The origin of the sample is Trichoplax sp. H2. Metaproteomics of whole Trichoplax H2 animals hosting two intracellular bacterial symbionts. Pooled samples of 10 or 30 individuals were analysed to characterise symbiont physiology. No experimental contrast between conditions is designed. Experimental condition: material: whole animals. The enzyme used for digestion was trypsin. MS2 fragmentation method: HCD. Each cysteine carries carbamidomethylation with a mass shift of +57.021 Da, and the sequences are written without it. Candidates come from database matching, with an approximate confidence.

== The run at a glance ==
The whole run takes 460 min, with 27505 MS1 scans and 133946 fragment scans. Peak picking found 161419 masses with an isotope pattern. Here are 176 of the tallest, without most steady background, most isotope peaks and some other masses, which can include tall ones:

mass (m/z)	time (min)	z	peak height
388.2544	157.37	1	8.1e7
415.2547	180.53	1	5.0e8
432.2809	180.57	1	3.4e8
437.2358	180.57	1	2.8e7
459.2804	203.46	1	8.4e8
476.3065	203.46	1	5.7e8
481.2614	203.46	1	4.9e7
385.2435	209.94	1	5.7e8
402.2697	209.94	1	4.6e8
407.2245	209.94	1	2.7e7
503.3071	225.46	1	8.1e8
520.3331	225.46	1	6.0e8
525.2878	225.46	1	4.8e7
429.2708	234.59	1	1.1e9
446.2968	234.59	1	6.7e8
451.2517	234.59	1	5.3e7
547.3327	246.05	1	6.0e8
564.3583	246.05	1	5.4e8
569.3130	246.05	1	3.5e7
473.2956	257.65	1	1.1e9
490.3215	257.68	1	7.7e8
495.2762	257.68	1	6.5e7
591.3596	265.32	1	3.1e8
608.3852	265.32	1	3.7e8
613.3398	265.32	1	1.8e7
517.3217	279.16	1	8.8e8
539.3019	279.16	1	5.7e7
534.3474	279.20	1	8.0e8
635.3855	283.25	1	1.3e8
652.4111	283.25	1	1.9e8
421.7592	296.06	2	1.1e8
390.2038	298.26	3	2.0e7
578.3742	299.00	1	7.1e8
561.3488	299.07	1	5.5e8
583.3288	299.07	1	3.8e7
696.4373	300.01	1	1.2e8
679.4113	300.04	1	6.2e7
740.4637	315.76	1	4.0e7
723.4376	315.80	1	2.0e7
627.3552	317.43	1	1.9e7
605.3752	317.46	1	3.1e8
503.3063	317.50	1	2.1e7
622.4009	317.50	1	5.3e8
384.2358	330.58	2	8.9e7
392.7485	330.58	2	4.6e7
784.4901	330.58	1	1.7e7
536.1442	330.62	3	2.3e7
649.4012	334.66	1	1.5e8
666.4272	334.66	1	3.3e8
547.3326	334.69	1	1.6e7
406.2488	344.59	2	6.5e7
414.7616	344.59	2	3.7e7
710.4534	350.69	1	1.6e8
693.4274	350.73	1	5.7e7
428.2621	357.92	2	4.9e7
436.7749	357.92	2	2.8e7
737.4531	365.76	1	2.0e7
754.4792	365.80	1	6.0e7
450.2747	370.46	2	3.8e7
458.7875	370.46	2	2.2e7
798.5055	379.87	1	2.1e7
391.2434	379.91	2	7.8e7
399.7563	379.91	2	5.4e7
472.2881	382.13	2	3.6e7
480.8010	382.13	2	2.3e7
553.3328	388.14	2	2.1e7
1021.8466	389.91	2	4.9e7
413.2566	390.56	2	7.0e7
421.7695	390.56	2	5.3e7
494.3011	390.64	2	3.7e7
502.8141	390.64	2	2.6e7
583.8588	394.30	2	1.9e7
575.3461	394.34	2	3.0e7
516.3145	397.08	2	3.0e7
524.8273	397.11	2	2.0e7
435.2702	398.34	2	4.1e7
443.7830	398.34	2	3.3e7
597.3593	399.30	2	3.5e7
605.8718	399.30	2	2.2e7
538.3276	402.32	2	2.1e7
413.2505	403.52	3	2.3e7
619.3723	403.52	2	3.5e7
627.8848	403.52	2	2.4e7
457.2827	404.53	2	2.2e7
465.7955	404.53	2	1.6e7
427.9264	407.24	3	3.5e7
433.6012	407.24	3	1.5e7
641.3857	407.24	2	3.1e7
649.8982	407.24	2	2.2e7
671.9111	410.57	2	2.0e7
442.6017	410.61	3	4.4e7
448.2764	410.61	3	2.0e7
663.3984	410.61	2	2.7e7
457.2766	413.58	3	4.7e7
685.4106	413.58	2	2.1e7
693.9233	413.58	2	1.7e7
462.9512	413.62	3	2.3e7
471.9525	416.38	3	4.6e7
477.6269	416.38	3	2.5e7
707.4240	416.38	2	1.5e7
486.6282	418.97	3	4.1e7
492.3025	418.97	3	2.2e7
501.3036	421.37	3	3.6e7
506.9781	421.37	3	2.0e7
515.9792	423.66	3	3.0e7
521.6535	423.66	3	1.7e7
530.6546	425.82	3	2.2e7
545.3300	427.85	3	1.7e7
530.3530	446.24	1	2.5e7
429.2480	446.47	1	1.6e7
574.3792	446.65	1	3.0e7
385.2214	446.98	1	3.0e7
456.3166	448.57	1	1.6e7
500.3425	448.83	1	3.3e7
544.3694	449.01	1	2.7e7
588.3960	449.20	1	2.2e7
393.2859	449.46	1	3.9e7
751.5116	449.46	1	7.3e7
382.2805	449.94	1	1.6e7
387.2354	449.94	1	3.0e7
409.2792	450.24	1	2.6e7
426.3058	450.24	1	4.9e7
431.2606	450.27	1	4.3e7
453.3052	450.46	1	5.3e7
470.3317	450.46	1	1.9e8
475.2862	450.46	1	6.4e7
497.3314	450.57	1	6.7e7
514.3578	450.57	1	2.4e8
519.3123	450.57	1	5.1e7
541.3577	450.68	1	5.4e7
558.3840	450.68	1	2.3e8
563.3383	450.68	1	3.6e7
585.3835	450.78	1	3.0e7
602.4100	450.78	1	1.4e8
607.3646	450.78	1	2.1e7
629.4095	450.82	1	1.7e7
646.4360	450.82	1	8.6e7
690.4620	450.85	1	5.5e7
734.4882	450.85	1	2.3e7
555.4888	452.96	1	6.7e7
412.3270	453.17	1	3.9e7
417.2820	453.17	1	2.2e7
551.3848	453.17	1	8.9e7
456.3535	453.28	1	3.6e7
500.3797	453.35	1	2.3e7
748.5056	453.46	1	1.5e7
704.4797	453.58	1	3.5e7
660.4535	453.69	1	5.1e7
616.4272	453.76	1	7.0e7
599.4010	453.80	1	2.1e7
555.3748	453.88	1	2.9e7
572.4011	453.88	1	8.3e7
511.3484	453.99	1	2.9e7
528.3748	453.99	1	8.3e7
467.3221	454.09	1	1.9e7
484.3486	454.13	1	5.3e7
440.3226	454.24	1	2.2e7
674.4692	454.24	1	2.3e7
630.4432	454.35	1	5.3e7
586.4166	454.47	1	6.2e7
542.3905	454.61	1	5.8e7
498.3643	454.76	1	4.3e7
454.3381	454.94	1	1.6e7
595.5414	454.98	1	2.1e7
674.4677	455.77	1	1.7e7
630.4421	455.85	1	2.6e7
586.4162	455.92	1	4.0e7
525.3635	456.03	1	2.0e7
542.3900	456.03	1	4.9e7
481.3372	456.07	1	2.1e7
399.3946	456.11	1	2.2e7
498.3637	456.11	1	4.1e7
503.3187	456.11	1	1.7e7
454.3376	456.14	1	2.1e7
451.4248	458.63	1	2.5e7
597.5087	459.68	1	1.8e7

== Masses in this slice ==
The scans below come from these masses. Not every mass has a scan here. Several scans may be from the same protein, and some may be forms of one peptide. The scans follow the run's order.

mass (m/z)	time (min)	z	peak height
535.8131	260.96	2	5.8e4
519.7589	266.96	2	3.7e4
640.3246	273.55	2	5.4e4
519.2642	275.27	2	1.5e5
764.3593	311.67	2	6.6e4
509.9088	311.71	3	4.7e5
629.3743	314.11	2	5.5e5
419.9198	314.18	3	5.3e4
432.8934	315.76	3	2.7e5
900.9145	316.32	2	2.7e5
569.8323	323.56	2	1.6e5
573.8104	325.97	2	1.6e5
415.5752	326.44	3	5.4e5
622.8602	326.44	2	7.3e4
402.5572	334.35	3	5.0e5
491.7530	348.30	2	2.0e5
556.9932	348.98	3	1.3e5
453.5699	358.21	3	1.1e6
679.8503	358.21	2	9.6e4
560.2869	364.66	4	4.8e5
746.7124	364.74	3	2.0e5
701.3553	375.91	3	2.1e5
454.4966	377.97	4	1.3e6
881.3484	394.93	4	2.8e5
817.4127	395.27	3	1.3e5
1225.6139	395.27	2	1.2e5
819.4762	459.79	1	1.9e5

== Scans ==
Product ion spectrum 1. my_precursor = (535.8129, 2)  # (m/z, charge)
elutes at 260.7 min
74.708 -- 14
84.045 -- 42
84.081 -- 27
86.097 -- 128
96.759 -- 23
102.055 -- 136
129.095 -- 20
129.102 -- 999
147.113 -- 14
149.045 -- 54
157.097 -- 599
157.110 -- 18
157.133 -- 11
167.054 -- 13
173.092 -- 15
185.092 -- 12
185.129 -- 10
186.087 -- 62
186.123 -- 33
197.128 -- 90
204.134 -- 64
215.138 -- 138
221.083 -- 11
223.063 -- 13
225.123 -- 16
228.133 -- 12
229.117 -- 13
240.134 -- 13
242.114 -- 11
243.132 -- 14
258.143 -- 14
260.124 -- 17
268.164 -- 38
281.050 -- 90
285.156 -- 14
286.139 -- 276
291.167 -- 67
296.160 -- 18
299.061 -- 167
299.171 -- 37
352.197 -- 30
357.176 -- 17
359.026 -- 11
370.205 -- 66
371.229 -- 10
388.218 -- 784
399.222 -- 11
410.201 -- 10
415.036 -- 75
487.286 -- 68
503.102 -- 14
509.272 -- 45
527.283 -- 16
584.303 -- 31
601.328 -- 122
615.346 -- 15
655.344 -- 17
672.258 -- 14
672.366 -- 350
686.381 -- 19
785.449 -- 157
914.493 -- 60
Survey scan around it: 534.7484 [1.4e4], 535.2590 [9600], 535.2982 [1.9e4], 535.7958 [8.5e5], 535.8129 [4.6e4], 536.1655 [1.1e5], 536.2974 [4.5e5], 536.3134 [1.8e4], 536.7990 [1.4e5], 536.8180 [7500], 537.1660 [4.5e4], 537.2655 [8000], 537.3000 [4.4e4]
Putative peptide: ATLVAGSGVAPK (90%)
From: peptidylprolyl isomerase (TRIADDRAFT_63767, B3RSG2, Trichoplax adhaerens)
Fragment ions:
imm. K-NH3	84.081
imm. L/I	86.097
y1-H2O	129.102
y1	147.113
b2	173.092
b3-H2O	268.164
y7-H2O++	299.171
y7	615.346
y8	686.381
y9	785.449
Likely interfering peptide: GVEIANVPSGK, 2+, precursor 535.80. Ions: b2 157.097, y2 204.134, b3 286.139, y3 291.167, y4 388.218, b4 399.222, y5 487.286, b6 584.303, y6 601.328, y7 672.366, y9 914.493

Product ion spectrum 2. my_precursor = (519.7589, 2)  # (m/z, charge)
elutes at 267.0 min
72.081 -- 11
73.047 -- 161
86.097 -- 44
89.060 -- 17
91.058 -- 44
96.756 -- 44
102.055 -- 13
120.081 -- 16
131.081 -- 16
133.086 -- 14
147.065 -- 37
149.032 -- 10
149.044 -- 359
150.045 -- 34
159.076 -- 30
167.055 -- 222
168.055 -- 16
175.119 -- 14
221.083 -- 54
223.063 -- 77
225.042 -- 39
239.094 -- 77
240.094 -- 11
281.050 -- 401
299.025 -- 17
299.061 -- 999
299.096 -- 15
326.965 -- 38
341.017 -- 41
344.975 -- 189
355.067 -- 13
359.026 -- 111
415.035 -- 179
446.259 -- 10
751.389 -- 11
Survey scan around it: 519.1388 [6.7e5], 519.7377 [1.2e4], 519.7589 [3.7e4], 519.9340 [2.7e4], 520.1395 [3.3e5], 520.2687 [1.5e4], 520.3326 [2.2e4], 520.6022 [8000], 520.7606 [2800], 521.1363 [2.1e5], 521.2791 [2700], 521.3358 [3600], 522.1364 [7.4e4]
Putative peptide: ASEGTFIADK (90%)
From: Proteasome subunit beta (TRIADDRAFT_21588, B3RNU6, Trichoplax adhaerens)
Fragment ions:
imm. L/I	86.097
imm. E	102.055
imm. F	120.081
a2	131.081
b2	159.076
y4	446.259
y7	751.389

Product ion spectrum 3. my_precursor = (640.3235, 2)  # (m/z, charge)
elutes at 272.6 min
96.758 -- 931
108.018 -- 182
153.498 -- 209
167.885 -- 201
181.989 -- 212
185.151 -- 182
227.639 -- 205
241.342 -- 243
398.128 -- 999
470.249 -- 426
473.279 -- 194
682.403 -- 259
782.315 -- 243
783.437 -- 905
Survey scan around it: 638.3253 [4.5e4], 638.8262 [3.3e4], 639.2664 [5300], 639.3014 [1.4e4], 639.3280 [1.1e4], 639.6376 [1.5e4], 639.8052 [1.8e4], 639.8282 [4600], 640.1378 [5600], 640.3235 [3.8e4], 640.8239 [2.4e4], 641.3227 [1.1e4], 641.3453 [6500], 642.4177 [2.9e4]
Putative peptide: (pyro)-QGNDVTLVAHSR (90%)
From: Pyruvate dehydrogenase E1 component subunit beta (TRIADDRAFT_37016, B3RI95, Trichoplax adhaerens)
Fragment ions:
b4	398.128
y4	470.249
y6	682.403
y7	783.437

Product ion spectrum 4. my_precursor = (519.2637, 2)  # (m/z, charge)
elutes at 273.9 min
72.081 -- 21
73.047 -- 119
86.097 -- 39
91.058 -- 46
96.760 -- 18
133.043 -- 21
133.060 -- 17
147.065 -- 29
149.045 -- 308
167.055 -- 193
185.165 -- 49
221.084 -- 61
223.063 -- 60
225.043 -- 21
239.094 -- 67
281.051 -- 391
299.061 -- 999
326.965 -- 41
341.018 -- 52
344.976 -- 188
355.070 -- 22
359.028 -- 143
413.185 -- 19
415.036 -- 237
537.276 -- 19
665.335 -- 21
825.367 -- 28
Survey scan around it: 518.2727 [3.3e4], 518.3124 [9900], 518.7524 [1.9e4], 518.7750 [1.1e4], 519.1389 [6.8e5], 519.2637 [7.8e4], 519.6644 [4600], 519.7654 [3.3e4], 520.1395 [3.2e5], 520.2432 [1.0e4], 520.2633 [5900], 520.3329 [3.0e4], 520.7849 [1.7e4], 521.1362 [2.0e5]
Putative peptide: VICQGFTGR (90%)
From: Succinate--CoA ligase [ADP/GDP-forming] subunit alpha, mitochondrial (TRIADDRAFT_61514, B3SB73, Trichoplax adhaerens)
Fragment ions:
imm. V	72.081
imm. L/I	86.097
imm. C(cam)	133.043
a2	185.165
y7++	413.185
y5	537.276
y6	665.335
y7	825.367

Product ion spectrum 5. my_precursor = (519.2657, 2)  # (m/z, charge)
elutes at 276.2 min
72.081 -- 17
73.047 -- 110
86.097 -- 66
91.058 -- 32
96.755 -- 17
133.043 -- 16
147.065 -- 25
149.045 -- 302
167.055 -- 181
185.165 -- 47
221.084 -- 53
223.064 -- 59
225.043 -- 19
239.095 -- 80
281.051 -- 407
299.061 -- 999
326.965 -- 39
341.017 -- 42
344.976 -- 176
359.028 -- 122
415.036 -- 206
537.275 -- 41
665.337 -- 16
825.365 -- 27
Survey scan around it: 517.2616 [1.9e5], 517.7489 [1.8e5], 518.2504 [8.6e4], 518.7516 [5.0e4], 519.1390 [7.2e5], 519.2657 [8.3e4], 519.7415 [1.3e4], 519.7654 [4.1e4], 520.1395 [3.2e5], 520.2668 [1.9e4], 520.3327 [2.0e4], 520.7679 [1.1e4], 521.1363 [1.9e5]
Same precursor as scan 4, but 2 min later. The peaks in common include that scan's y5, y6 and y7.
Putative peptide: VICQGFTGR (90%)
From: Succinate--CoA ligase [ADP/GDP-forming] subunit alpha, mitochondrial (TRIADDRAFT_61514, B3SB73, Trichoplax adhaerens)
Fragment ions:
imm. V	72.081
imm. L/I	86.097
imm. C(cam)	133.043
a2	185.165
y5	537.275
y6	665.337
y7	825.365

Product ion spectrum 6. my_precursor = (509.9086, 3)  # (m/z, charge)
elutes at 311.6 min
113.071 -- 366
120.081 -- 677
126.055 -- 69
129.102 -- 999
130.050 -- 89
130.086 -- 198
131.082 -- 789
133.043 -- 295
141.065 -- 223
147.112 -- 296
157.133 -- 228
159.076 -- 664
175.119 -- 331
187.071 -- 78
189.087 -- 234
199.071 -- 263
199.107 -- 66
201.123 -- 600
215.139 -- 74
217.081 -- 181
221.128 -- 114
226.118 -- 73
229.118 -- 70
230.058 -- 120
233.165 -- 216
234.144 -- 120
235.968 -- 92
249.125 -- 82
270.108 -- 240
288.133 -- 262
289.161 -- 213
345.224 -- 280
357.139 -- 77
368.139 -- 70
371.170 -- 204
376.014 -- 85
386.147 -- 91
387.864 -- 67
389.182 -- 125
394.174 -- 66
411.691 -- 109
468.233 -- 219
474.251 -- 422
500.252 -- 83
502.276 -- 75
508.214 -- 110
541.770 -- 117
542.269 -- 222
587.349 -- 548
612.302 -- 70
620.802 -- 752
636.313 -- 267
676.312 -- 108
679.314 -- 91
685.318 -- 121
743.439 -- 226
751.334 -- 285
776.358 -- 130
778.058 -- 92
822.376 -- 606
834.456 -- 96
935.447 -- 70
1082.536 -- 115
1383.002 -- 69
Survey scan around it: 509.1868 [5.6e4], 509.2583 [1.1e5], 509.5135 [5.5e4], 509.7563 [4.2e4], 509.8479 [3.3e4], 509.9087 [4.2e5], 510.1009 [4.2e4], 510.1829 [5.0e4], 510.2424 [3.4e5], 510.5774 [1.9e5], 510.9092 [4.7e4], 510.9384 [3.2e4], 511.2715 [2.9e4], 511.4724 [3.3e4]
Putative peptide: ASEGTFIADKNCSK (99%)
From: Proteasome subunit beta (TRIADDRAFT_21588, B3RNU6, Trichoplax adhaerens)
Fragment ions:
imm. F	120.081
y1-H2O	129.102
y1-NH3	130.086
a2	131.082
imm. C(cam)	133.043
b2-H2O	141.065
y1	147.112
b2	159.076
internal EG	187.071
internal SE-CO	189.087
internal SE-H2O	199.071
internal SE	217.081
internal TF-CO	221.128
y2	234.144
internal TF	249.125
b3-H2O	270.108
y3	394.174
y7++	411.691
y8++	468.233
y4	508.214
y9++	541.770
y11++	620.802
y5	636.313
y12-H2O++	676.312
y12++	685.318
y6	751.334
y7	822.376
y9	1082.536

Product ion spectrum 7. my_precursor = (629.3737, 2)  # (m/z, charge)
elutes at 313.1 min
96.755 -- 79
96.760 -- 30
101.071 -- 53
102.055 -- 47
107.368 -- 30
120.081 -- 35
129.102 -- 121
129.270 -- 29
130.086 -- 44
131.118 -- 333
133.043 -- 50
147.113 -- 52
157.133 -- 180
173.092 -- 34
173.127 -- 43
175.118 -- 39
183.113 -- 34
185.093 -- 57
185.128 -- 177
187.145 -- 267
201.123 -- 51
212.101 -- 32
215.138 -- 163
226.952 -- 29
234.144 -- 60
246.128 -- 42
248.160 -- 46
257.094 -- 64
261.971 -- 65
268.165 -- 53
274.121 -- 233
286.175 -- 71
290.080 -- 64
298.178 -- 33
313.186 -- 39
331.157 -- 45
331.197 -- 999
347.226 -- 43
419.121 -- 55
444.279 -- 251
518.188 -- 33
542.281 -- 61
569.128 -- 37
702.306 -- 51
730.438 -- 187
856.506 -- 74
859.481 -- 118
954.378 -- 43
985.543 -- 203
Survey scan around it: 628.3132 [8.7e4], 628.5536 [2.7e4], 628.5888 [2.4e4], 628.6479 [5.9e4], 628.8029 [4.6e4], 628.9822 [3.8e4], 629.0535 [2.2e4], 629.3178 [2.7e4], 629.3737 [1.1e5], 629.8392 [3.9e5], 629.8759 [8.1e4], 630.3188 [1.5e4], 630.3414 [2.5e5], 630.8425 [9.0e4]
Putative peptide: IATLEGAGVVVTK (99%)
From: Succinate--CoA ligase [ADP/GDP-forming] subunit alpha, mitochondrial (TRIADDRAFT_61514, B3SB73, Trichoplax adhaerens)
Fragment ions:
imm. E	102.055
y1-H2O	129.102
y1-NH3	130.086
y1	147.113
a2	157.133
b2	185.128
y2	248.160
b3-H2O	268.165
b3	286.175
y3	347.226
y8	730.438
y9	859.481
Likely interfering peptide: ICEEVAIIPSK, 2+, precursor 629.84. Ions: y2 234.144, b2 274.121, y3 331.197, y4 444.279, b6 702.306, y8 856.506

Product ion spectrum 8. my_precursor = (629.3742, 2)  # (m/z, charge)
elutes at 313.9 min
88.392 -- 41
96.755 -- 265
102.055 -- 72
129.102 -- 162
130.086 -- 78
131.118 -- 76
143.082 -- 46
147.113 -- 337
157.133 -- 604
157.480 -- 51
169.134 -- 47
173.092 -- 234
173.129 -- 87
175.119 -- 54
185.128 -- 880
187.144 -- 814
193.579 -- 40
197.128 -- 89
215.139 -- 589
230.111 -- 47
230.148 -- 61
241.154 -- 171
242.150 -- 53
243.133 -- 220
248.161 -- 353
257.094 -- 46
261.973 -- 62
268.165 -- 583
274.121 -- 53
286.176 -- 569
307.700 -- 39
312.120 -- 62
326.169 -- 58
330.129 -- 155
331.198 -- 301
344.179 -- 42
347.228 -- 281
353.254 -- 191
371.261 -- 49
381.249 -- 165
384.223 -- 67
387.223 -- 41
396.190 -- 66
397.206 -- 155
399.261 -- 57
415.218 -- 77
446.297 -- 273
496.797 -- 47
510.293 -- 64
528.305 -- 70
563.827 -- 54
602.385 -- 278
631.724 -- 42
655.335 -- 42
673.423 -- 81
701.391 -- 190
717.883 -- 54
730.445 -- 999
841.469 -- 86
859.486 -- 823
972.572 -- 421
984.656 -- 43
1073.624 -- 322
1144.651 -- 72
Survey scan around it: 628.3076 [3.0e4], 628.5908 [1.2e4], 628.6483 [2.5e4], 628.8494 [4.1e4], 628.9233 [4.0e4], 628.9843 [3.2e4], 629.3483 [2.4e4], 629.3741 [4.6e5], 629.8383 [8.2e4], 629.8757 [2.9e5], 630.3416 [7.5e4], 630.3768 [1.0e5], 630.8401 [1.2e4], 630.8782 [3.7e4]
Same precursor as scan 7. Shared peaks include scan 7's b2, b3, y1, y2, y3, y8 and y9.
Putative peptide: IATLEGAGVVVTK (99%)
From: Succinate--CoA ligase [ADP/GDP-forming] subunit alpha, mitochondrial (TRIADDRAFT_61514, B3SB73, Trichoplax adhaerens)
Fragment ions:
imm. E	102.055
y1-H2O	129.102
y1-NH3	130.086
y1	147.113
a2	157.133
internal AT	173.092
b2	185.128
internal TL-CO	187.144
internal TL-H2O	197.128
internal TL	215.139
y2-H2O	230.148
internal LE	243.133
y2	248.161
b3-H2O	268.165
b3	286.176
internal TLE-H2O	326.169
internal TLE	344.179
y3	347.228
b4-H2O	381.249
b4	399.261
internal ATLE	415.218
y4	446.297
b5-H2O	510.293
b5	528.305
y12-H2O++	563.827
y6	602.385
y7	673.423
y8	730.445
y9-H2O	841.469
y9	859.486
y10	972.572
y11	1073.624
y12	1144.651

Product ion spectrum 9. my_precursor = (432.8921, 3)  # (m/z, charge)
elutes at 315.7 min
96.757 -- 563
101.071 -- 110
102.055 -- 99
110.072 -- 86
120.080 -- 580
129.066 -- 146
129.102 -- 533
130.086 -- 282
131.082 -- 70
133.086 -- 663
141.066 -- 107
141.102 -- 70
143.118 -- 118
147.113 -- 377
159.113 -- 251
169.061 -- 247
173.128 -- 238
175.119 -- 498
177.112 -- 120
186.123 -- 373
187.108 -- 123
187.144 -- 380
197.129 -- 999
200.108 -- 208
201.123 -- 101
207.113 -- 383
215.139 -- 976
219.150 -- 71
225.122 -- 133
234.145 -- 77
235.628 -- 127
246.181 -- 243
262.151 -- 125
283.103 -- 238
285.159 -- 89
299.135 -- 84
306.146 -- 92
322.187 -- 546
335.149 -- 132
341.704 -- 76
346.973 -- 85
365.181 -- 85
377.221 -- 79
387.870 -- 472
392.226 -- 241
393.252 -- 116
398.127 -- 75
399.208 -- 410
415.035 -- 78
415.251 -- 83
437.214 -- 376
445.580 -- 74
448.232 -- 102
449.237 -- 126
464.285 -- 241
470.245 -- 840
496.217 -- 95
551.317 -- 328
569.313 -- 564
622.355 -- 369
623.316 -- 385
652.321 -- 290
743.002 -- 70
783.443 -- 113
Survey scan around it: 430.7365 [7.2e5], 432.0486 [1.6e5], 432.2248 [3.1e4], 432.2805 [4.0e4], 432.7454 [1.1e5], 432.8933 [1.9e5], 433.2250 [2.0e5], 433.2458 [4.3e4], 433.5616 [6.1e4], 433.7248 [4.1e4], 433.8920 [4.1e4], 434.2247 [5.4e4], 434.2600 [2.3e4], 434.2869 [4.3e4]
Putative peptide: QGNDVTLVAHSR (99%)
From: Pyruvate dehydrogenase E1 component subunit beta (TRIADDRAFT_37016, B3RI95, Trichoplax adhaerens)
Fragment ions:
a1	101.071
imm. H	110.072
b2-NH3	169.061
y1	175.119
y3++	200.108
y4++	235.628
y2	262.151
b3-NH3	283.103
y5++	285.159
y6++	341.704
y7++	392.226
b4-NH3	398.127
y3	399.208
y4	470.245
b5-H2O	496.217
y5	569.313
y7	783.443

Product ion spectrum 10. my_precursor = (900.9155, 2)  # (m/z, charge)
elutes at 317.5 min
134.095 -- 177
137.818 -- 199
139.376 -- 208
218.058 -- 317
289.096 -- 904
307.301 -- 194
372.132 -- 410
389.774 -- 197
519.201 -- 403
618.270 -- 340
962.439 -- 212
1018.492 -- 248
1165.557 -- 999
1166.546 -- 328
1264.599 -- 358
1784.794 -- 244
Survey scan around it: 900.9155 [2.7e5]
Putative peptide: CGATFVFTQEQQQEK (90%)
From: Ubiquitin-like domain-containing protein (TRIADDRAFT_35406, B3RJY2, Trichoplax adhaerens)
Fragment ions:
b2	218.058
b3	289.096
b4-H2O	372.132
b5-H2O	519.201
b6-H2O	618.270
y8	1018.492
y9	1165.557
y10	1264.599

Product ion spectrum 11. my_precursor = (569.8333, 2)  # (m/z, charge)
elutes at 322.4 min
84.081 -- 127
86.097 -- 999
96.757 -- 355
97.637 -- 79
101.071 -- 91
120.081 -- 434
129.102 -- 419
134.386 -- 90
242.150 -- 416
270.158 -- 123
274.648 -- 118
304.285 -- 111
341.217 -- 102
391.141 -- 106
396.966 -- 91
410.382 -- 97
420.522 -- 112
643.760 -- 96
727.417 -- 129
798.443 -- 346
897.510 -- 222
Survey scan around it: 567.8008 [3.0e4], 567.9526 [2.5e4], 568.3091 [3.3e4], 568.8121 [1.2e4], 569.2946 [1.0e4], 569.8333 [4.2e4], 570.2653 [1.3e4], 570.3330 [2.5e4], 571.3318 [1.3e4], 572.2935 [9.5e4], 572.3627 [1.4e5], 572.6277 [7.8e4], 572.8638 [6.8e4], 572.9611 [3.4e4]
Putative peptide: LQVAGEVPGLR (90%)
From: EF-hand domain-containing protein (TRIADDRAFT_21712, B3RPL0, Trichoplax adhaerens)
Fragment ions:
imm. L/I	86.097
imm. Q	101.071
b2	242.150
b3	341.217
y8	798.443
y9	897.510

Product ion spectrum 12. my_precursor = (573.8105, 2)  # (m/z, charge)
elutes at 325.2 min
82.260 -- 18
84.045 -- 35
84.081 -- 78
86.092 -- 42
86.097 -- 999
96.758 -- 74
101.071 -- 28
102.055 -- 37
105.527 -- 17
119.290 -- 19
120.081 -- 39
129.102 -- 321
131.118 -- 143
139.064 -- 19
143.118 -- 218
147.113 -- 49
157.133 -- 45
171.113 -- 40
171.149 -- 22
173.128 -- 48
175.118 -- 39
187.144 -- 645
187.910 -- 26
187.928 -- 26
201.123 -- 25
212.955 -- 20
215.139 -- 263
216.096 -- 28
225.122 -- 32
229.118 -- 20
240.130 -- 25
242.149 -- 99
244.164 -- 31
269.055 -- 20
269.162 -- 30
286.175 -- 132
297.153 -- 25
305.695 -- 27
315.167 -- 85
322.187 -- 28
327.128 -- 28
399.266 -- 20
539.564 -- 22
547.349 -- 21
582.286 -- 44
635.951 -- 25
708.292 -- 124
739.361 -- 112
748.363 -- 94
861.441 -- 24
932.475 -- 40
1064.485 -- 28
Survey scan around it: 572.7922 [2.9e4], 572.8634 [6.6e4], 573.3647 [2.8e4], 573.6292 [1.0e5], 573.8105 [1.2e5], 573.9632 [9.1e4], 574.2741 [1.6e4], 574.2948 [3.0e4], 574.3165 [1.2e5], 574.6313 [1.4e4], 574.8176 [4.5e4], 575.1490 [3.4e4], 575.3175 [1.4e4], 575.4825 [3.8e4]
Putative peptide: TLAIDFNQPK (99%)
From: Steroid dehydrogenase (TRIADDRAFT_26050, B3RWI0, Trichoplax adhaerens)
Fragment ions:
imm. Q-NH3	84.045
imm. K-NH3	84.081
imm. L/I	86.097
imm. Q	101.071
imm. F	120.081
y1-H2O	129.102
y1	147.113
a2	187.144
internal ID-CO	201.123
b2	215.139
internal ID	229.118
y2	244.164
b3	286.175
b4	399.266
y6	748.363
y7	861.441
y8	932.475

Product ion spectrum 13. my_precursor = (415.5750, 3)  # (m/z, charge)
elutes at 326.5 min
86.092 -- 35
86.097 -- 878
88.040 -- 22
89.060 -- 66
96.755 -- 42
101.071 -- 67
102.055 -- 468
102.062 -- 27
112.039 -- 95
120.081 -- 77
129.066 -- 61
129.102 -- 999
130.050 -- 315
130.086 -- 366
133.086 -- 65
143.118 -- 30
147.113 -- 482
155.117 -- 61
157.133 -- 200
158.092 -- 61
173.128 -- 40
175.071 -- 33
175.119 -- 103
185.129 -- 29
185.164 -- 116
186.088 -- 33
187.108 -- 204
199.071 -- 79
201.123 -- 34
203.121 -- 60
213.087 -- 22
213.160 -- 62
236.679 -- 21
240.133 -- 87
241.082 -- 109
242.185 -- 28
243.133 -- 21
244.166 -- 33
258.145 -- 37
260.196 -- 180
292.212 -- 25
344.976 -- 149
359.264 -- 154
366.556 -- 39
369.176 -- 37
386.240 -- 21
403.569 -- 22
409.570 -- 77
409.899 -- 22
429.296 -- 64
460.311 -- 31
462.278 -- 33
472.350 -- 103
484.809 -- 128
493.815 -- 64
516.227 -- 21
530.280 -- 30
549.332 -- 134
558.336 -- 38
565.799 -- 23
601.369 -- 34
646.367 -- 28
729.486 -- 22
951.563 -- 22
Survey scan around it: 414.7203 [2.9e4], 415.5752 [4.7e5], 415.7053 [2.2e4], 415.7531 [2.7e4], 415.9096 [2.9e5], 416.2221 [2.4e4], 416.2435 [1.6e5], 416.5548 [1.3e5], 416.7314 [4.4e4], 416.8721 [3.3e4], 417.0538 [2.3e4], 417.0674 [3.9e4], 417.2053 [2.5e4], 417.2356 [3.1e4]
Putative peptide: (ac)-SEEKEKIVLK (99%)
From: Cytochrome c oxidase subunit (TRIADDRAFT_21297, B3RMH5, Trichoplax adhaerens)
Fragment ions:
imm. L/I	86.097
a1	102.055
y1-H2O	129.102
b1	130.050
y1-NH3	130.086
y1	147.113
internal IV-CO	185.164
internal IV	213.160
y4++	236.679
internal EK-H2O	240.133
b2-H2O	241.082
y2-H2O	242.185
internal EK	258.145
y2	260.196
y5-NH3++	292.212
y3	359.264
internal KEK	386.240
parent-H2O+++	409.570
parent-NH3+++	409.899
y7++	429.296
y4	472.350
y8-H2O++	484.809
y8++	493.815
b4	516.227
y9-H2O++	549.332
y9++	558.336
y6	729.486

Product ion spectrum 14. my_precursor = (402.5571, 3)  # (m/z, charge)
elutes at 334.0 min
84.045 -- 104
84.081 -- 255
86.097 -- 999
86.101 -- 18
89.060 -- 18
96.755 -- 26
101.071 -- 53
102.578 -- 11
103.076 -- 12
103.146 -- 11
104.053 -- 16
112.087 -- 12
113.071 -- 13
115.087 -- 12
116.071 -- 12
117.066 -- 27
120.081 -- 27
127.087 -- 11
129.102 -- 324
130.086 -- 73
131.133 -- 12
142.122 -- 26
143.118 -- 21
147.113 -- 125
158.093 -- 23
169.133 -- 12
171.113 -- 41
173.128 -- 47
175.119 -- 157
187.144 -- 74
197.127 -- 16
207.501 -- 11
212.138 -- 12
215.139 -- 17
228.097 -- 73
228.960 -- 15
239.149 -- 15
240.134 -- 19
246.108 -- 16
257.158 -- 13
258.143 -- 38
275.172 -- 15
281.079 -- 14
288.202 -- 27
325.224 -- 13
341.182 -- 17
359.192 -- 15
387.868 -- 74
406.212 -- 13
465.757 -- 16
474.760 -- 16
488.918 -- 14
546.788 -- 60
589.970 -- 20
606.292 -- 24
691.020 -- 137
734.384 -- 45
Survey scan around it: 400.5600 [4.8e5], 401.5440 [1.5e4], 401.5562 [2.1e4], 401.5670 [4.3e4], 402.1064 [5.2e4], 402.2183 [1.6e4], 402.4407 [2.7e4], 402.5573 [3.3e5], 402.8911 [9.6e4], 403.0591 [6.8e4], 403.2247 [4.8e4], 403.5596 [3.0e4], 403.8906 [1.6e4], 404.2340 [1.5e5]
Putative peptide: IGSTIKEAMQK (99%)
From: Succinate--CoA ligase [ADP/GDP-forming] subunit alpha, mitochondrial (TRIADDRAFT_61514, B3SB73, Trichoplax adhaerens)
Fragment ions:
imm. E-H2O	84.045
imm. K-NH3	84.081
imm. L/I	86.097
imm. Q	101.071
imm. M	104.053
y1-H2O	129.102
y1-NH3	130.086
a2	143.118
y1	147.113
b2	171.113
internal TI-CO	187.144
internal TI-H2O	197.127
internal TI	215.139
internal GST-H2O	228.097
b3-H2O	240.134
internal GST	246.108
y2-H2O	257.158
b3	258.143
y2	275.172
b4-H2O	341.182
b4	359.192
y3	406.212
y8-H2O++	465.757
y8++	474.760
y10++	546.788
y5	606.292
y6	734.384

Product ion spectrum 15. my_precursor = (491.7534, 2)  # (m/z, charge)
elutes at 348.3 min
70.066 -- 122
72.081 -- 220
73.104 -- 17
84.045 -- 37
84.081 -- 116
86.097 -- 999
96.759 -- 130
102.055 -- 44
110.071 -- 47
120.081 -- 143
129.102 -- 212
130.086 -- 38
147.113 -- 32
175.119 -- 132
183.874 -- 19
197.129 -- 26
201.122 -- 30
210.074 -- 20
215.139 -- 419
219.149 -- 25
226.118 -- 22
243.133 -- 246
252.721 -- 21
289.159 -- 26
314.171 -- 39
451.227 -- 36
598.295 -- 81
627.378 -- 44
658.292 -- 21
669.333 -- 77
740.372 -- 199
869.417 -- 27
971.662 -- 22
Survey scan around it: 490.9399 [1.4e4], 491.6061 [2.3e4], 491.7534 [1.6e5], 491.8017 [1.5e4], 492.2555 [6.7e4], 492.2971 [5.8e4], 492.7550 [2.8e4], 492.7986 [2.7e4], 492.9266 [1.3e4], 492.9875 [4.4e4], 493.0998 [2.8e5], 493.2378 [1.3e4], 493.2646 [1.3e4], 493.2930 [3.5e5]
Putative peptide: LEAAFFER (99%)
From: Carboxylic ester hydrolase (TRIADDRAFT_19242, B3RKC5, Trichoplax adhaerens)
Fragment ions:
imm. E-H2O	84.045
imm. L/I	86.097
imm. E	102.055
imm. F	120.081
y1	175.119
a2	215.139
b2	243.133
b3	314.171
y3	451.227
y4	598.295
y5	669.333
y6	740.372
y7	869.417

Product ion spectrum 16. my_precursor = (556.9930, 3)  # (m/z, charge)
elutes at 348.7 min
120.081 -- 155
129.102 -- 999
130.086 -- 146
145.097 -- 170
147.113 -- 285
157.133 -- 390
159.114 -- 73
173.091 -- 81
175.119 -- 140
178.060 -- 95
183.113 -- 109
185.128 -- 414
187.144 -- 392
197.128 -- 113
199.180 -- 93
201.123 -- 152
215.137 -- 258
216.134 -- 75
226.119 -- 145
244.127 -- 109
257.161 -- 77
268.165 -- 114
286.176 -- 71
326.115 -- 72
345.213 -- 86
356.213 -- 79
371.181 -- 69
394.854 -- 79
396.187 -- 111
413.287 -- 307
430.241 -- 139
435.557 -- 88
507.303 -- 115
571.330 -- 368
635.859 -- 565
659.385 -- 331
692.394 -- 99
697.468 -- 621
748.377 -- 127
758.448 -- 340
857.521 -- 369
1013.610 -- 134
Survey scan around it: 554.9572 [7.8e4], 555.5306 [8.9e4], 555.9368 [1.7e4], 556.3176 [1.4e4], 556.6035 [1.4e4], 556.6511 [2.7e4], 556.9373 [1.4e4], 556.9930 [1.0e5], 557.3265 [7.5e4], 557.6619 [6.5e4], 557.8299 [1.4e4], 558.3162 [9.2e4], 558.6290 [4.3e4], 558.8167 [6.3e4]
Compared with scan 8, this peptide measures about 411.22 Da heavier. Shared peaks include scan 8's b2 and b3. Moved by the same mass: scan 8's y2 to 659.385 (y6 here), y3 to 758.448 (y7 here), y4 to 857.521 (y8 here), y6 to 1013.610 (y10 here).
Putative peptide: IATLEGAGVVVTKSPAR (99%)
From: Succinate--CoA ligase [ADP/GDP-forming] subunit alpha, mitochondrial (TRIADDRAFT_61514, B3SB73, Trichoplax adhaerens)
Fragment ions:
internal AT-CO	145.097
a2	157.133
internal AT	173.091
y1	175.119
internal VT-H2O	183.113
b2	185.128
internal TL-CO	187.144
internal TL-H2O	197.128
internal VT	201.123
internal TL	215.137
internal KS	216.134
b3-H2O	268.165
b3	286.176
y4	430.241
y10++	507.303
y12++	571.330
y13++	635.859
y6	659.385
y14++	692.394
y7	758.448
y8	857.521
y10	1013.610

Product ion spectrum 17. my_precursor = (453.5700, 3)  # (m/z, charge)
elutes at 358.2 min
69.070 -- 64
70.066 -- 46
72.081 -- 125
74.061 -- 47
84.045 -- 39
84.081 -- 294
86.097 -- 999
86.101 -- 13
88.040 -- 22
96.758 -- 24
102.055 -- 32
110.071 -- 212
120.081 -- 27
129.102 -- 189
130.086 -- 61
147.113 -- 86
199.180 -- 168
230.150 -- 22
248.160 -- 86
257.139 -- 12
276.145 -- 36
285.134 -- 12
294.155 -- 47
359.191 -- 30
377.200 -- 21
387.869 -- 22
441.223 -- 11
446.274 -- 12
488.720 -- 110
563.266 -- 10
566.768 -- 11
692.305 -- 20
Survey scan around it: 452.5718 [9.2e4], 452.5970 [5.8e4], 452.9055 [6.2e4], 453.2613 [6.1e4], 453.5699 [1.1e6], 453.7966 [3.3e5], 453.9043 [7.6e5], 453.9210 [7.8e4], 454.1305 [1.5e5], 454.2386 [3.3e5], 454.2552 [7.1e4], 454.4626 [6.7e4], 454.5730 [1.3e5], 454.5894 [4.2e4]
Putative peptide: IIGVHFEADETK (99%)
From: Uncharacterized protein (TRIADDRAFT_34448, B3SEC6, Trichoplax adhaerens)
Fragment ions:
imm. V	72.081
y1++	74.061
imm. E-H2O	84.045
imm. K-NH3	84.081
imm. L/I	86.097
imm. D	88.040
imm. E	102.055
imm. H	110.071
imm. F	120.081
y1-H2O	129.102
y1-NH3	130.086
y1	147.113
a2	199.180
y2-H2O	230.150
y2	248.160
internal HF-CO	257.139
internal HF	285.134
internal GVH	294.155
y3-H2O	359.191
y3	377.200
internal GVHF	441.223
y8++	488.720
y5	563.266
y10++	566.768
y6	692.305

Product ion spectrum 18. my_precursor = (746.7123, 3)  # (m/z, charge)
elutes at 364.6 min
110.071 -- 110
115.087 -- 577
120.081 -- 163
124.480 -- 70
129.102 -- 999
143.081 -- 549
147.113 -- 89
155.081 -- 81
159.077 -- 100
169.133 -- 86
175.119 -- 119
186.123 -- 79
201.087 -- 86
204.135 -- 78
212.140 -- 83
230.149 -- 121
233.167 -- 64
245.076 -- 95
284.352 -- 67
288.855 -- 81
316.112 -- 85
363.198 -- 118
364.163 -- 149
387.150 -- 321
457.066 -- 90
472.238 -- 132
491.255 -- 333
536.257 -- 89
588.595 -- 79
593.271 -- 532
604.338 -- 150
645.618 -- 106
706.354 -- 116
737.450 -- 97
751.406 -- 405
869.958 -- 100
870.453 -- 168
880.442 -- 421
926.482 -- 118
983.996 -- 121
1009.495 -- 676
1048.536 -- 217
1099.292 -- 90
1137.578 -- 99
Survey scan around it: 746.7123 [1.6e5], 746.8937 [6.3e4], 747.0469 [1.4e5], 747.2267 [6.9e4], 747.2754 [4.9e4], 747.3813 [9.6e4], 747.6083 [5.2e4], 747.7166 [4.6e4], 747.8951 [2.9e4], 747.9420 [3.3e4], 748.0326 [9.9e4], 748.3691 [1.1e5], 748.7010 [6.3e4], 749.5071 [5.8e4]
Putative peptide: AAEDLGKDSITKEEFLQTSR (99%)
From: EF-hand domain-containing protein (TRIADDRAFT_21712, B3RPL0, Trichoplax adhaerens)
Fragment ions:
a2	115.087
imm. F	120.081
b2	143.081
y1	175.119
internal GK	186.123
internal AE	201.087
internal TK-H2O	212.140
internal TK	230.149
internal ED	245.076
internal AED	316.112
y3	363.198
b4	387.150
y4	491.255
y5	604.338
y6	751.406
y15++	869.958
y15++ iso1	870.453
y7	880.442
y16++	926.482
y17++	983.996
y8	1009.495
y18++	1048.536
y9	1137.578

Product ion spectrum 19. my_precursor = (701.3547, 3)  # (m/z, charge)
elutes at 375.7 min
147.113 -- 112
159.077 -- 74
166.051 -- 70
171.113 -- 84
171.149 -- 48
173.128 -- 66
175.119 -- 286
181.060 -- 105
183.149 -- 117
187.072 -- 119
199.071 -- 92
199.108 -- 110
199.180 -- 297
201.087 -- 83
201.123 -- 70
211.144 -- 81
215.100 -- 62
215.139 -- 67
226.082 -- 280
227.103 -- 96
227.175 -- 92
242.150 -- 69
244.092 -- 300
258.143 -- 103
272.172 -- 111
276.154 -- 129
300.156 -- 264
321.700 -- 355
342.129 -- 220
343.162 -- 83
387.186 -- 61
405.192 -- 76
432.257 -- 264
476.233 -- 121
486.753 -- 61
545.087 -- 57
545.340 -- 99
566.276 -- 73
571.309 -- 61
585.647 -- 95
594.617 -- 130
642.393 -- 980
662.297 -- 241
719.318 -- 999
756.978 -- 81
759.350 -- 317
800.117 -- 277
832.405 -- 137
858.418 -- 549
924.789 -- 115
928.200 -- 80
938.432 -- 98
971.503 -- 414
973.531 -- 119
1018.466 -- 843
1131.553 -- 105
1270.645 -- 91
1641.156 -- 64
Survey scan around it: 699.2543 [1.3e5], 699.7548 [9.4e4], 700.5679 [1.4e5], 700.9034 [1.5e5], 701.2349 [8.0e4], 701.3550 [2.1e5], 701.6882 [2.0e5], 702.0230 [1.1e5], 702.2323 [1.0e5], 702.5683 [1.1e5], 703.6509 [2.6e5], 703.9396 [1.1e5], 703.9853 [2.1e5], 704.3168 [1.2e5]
Putative peptide: DDKTEGIVLIGEIGGEAEEK (99%)
From: Succinate--CoA ligase [ADP/GDP-forming] subunit alpha, mitochondrial (TRIADDRAFT_61514, B3SB73, Trichoplax adhaerens)
Fragment ions:
y1	147.113
internal EG-CO	159.077
internal GI	171.113
internal EG	187.072
internal LI-CO	199.180
internal EA	201.087
internal GGE-H2O	226.082
internal LI	227.175
internal GGE	244.092
y2-H2O	258.143
y2	276.154
internal EGI	300.156
b3-NH3	342.129
y3-H2O	387.186
y4	476.233
y11++	566.276
b11++	571.309
y6	662.297
y7	719.318
b7	759.350
y8	832.405
b8	858.418
b9	971.503
y10	1018.466
y11	1131.553
b12	1270.645

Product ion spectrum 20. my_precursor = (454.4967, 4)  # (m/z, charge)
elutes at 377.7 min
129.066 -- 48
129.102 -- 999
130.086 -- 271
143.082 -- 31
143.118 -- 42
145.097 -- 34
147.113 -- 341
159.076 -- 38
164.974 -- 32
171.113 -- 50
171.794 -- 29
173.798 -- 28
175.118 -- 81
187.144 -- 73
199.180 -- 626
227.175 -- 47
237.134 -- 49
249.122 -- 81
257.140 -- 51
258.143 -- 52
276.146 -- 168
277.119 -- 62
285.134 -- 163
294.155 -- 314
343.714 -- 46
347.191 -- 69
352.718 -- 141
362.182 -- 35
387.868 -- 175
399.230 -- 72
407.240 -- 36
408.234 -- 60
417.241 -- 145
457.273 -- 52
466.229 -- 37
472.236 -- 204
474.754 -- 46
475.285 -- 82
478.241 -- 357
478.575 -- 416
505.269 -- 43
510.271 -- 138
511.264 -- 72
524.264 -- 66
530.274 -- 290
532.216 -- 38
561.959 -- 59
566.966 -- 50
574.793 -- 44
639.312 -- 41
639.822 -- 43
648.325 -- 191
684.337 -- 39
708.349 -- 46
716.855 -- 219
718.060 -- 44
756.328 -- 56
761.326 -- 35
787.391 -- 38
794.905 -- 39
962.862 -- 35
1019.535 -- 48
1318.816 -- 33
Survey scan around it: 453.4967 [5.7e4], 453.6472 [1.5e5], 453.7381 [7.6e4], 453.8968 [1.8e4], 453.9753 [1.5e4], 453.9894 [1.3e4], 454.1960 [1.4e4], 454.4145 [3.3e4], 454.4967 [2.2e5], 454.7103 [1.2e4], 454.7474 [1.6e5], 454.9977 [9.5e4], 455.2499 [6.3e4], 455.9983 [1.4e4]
Against scan 17, the neutral mass is about 456.27 Da heavier. Recurring here: that scan's y1. Shifted by that mass, divided by the ion's charge: scan 17's y5 to 1019.535 (y9 here), y8++ to 716.855 (y12++ here), y10++ to 794.905 (y14++ here).
Putative peptide: IIGVHFEADETKKAEK (99%)
From: Uncharacterized protein (TRIADDRAFT_34448, B3SEC6, Trichoplax adhaerens)
Fragment ions:
y1-H2O	129.102
y1-NH3	130.086
internal IG-CO	143.118
y1	147.113
internal IG	171.113
a2	199.180
b2	227.175
internal VH	237.134
internal FE-CO	249.122
internal HF-CO	257.140
y2-H2O	258.143
internal FE	277.119
internal HF	285.134
internal GVH	294.155
y6-H2O++	343.714
y3	347.191
y6++	352.718
internal IGVH	407.240
y7-H2O++	408.234
y7++	417.241
y4-H2O	457.273
y8++	474.754
y4	475.285
y12+++	478.241
y12+++ iso1	478.575
y9++	510.271
y13+++	511.264
y14+++	530.274
y10++	574.793
y11-H2O++	639.312
y11-NH3++	639.822
y11++	648.325
y12-NH3++	708.349
y12++	716.855
y14++	794.905
y9	1019.535

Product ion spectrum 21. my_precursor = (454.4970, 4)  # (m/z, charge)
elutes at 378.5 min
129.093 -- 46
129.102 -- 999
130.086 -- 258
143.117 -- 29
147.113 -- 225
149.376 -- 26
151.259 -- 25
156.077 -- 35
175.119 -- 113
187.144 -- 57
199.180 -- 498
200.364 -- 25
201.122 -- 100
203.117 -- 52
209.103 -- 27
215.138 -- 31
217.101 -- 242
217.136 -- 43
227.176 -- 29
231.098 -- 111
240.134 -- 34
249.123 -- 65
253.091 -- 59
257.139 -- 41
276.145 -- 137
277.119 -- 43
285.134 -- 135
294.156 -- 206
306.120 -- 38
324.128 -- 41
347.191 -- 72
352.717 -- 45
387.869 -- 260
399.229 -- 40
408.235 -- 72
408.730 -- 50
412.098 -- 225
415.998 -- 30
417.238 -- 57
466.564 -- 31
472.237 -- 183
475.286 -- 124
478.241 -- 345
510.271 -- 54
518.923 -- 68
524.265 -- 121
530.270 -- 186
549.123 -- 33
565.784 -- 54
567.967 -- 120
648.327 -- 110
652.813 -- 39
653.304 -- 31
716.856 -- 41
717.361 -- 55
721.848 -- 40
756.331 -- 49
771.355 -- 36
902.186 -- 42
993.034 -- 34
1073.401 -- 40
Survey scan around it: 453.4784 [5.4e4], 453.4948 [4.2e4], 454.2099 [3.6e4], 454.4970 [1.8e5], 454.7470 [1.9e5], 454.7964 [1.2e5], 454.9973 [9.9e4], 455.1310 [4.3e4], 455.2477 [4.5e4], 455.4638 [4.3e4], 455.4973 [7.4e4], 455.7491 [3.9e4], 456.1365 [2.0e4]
The same precursor as scan 20. The peaks in common include scan 20's y4, y6++, y7++, y9++, y11++, y12++, y12+++ and y14+++.
Putative peptide: IIGVHFEADETKKAEK (99%)
From: Uncharacterized protein (TRIADDRAFT_34448, B3SEC6, Trichoplax adhaerens)
Fragment ions:
y1-H2O	129.102
y1-NH3	130.086
y1	147.113
a2	199.180
b2	227.176
internal GVH	294.156
y3	347.191
y6++	352.717
y7-H2O++	408.235
y7-NH3++	408.730
y7++	417.238
y4	475.286
y12+++	478.241
y9++	510.271
y14+++	530.270
y10-H2O++	565.784
y15+++	567.967
y11++	648.327
y12++	716.856
y12++ iso1	717.361

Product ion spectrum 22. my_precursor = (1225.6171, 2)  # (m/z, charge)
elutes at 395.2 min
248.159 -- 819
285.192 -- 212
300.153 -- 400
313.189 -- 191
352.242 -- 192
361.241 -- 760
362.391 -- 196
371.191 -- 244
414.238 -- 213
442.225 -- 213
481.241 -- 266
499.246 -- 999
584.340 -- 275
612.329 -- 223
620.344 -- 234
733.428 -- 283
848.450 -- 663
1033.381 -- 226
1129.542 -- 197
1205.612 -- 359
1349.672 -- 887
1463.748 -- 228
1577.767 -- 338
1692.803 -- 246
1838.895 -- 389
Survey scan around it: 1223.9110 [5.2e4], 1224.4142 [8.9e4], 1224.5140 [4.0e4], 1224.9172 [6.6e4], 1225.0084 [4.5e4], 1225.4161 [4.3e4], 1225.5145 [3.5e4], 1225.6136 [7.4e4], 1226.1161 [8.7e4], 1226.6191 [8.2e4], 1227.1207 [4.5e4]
Putative peptide: DAIAAGIFNDLGSGSNVDLCVITK (99%)
From: Proteasome subunit beta (TRIADDRAFT_21588, B3RNU6, Trichoplax adhaerens)
Fragment ions:
y2	248.159
b3	300.153
y3	361.241
b4	371.191
b5	442.225
b6-H2O	481.241
b6	499.246
a7	584.340
b7	612.329
y5	620.344
y6	733.428
y7	848.450
y11	1205.612
y13	1349.672
y15	1577.767
y17	1838.895

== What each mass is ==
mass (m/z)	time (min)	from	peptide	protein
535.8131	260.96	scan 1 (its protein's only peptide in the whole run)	ATLVAGSGVAPK	peptidylprolyl isomerase (B3RSG2) (rests on one peptide)
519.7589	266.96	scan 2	ASEGTFIADK	Proteasome subunit beta (B3RNU6)
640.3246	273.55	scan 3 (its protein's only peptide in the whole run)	(pyro)-QGNDVTLVAHSR	Pyruvate dehydrogenase E1 component subunit beta (B3RI95) (rests on one peptide)
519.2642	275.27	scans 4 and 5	VICQGFTGR	Succinate--CoA ligase [ADP/GDP-forming] subunit alpha, mitochondrial (B3SB73)
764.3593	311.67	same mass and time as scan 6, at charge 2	ASEGTFIADKNCSK	Proteasome subunit beta (B3RNU6)
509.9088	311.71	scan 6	ASEGTFIADKNCSK	Proteasome subunit beta (B3RNU6)
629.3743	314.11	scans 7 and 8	IATLEGAGVVVTK	Succinate--CoA ligase [ADP/GDP-forming] subunit alpha, mitochondrial (B3SB73)
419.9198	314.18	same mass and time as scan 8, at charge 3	IATLEGAGVVVTK	Succinate--CoA ligase [ADP/GDP-forming] subunit alpha, mitochondrial (B3SB73)
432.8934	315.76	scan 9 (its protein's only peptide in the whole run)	QGNDVTLVAHSR	Pyruvate dehydrogenase E1 component subunit beta (B3RI95) (rests on one peptide)
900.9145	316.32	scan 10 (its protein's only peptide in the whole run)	CGATFVFTQEQQQEK	Ubiquitin-like domain-containing protein (B3RJY2) (rests on one peptide)
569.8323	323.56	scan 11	LQVAGEVPGLR	EF-hand domain-containing protein (B3RPL0)
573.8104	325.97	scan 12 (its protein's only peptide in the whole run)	TLAIDFNQPK	Steroid dehydrogenase (B3RWI0) (rests on one peptide)
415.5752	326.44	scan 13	(ac)-SEEKEKIVLK	Cytochrome c oxidase subunit (B3RMH5)
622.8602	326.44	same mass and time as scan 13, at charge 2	(ac)-SEEKEKIVLK	Cytochrome c oxidase subunit (B3RMH5)
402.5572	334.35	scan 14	IGSTIKEAMQK	Succinate--CoA ligase [ADP/GDP-forming] subunit alpha, mitochondrial (B3SB73)
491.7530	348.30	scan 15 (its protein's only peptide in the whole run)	LEAAFFER	Carboxylic ester hydrolase (B3RKC5) (rests on one peptide)
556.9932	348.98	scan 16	IATLEGAGVVVTKSPAR	Succinate--CoA ligase [ADP/GDP-forming] subunit alpha, mitochondrial (B3SB73)
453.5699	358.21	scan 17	IIGVHFEADETK	Uncharacterized protein (B3SEC6)
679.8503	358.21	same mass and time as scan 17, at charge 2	IIGVHFEADETK	Uncharacterized protein (B3SEC6)
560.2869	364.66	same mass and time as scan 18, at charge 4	AAEDLGKDSITKEEFLQTSR	EF-hand domain-containing protein (B3RPL0)
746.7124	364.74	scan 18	AAEDLGKDSITKEEFLQTSR	EF-hand domain-containing protein (B3RPL0)
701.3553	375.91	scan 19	DDKTEGIVLIGEIGGEAEEK	Succinate--CoA ligase [ADP/GDP-forming] subunit alpha, mitochondrial (B3SB73)
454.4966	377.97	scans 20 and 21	IIGVHFEADETKKAEK	Uncharacterized protein (B3SEC6)
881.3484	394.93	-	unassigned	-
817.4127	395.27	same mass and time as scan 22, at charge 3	DAIAAGIFNDLGSGSNVDLCVITK	Proteasome subunit beta (B3RNU6)
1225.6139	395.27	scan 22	DAIAAGIFNDLGSGSNVDLCVITK	Proteasome subunit beta (B3RNU6)
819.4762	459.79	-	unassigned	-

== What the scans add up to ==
- Scans 2, 6 and 22: 3 peptides of Proteasome subunit beta (TRIADDRAFT_21588, B3RNU6, Trichoplax adhaerens). These scans cover residues 36-49 and 173-196 of its 229 residues.
- Scans 4, 5, 7, 8, 14, 16 and 19: 5 peptides of Succinate--CoA ligase [ADP/GDP-forming] subunit alpha, mitochondrial (TRIADDRAFT_61514, B3SB73, Trichoplax adhaerens). These scans cover residues 39-47, 227-246 and 296-323 of its 327 residues.
- Scans 11 and 18: 2 peptides of EF-hand domain-containing protein (TRIADDRAFT_21712, B3RPL0, Trichoplax adhaerens). These scans cover residues 214-233 and 427-437 of its 642 residues.
- Scans 17, 20 and 21: 2 peptides of Uncharacterized protein (TRIADDRAFT_34448, B3SEC6, Trichoplax adhaerens). These scans cover residues 104-119 of its 208 residues.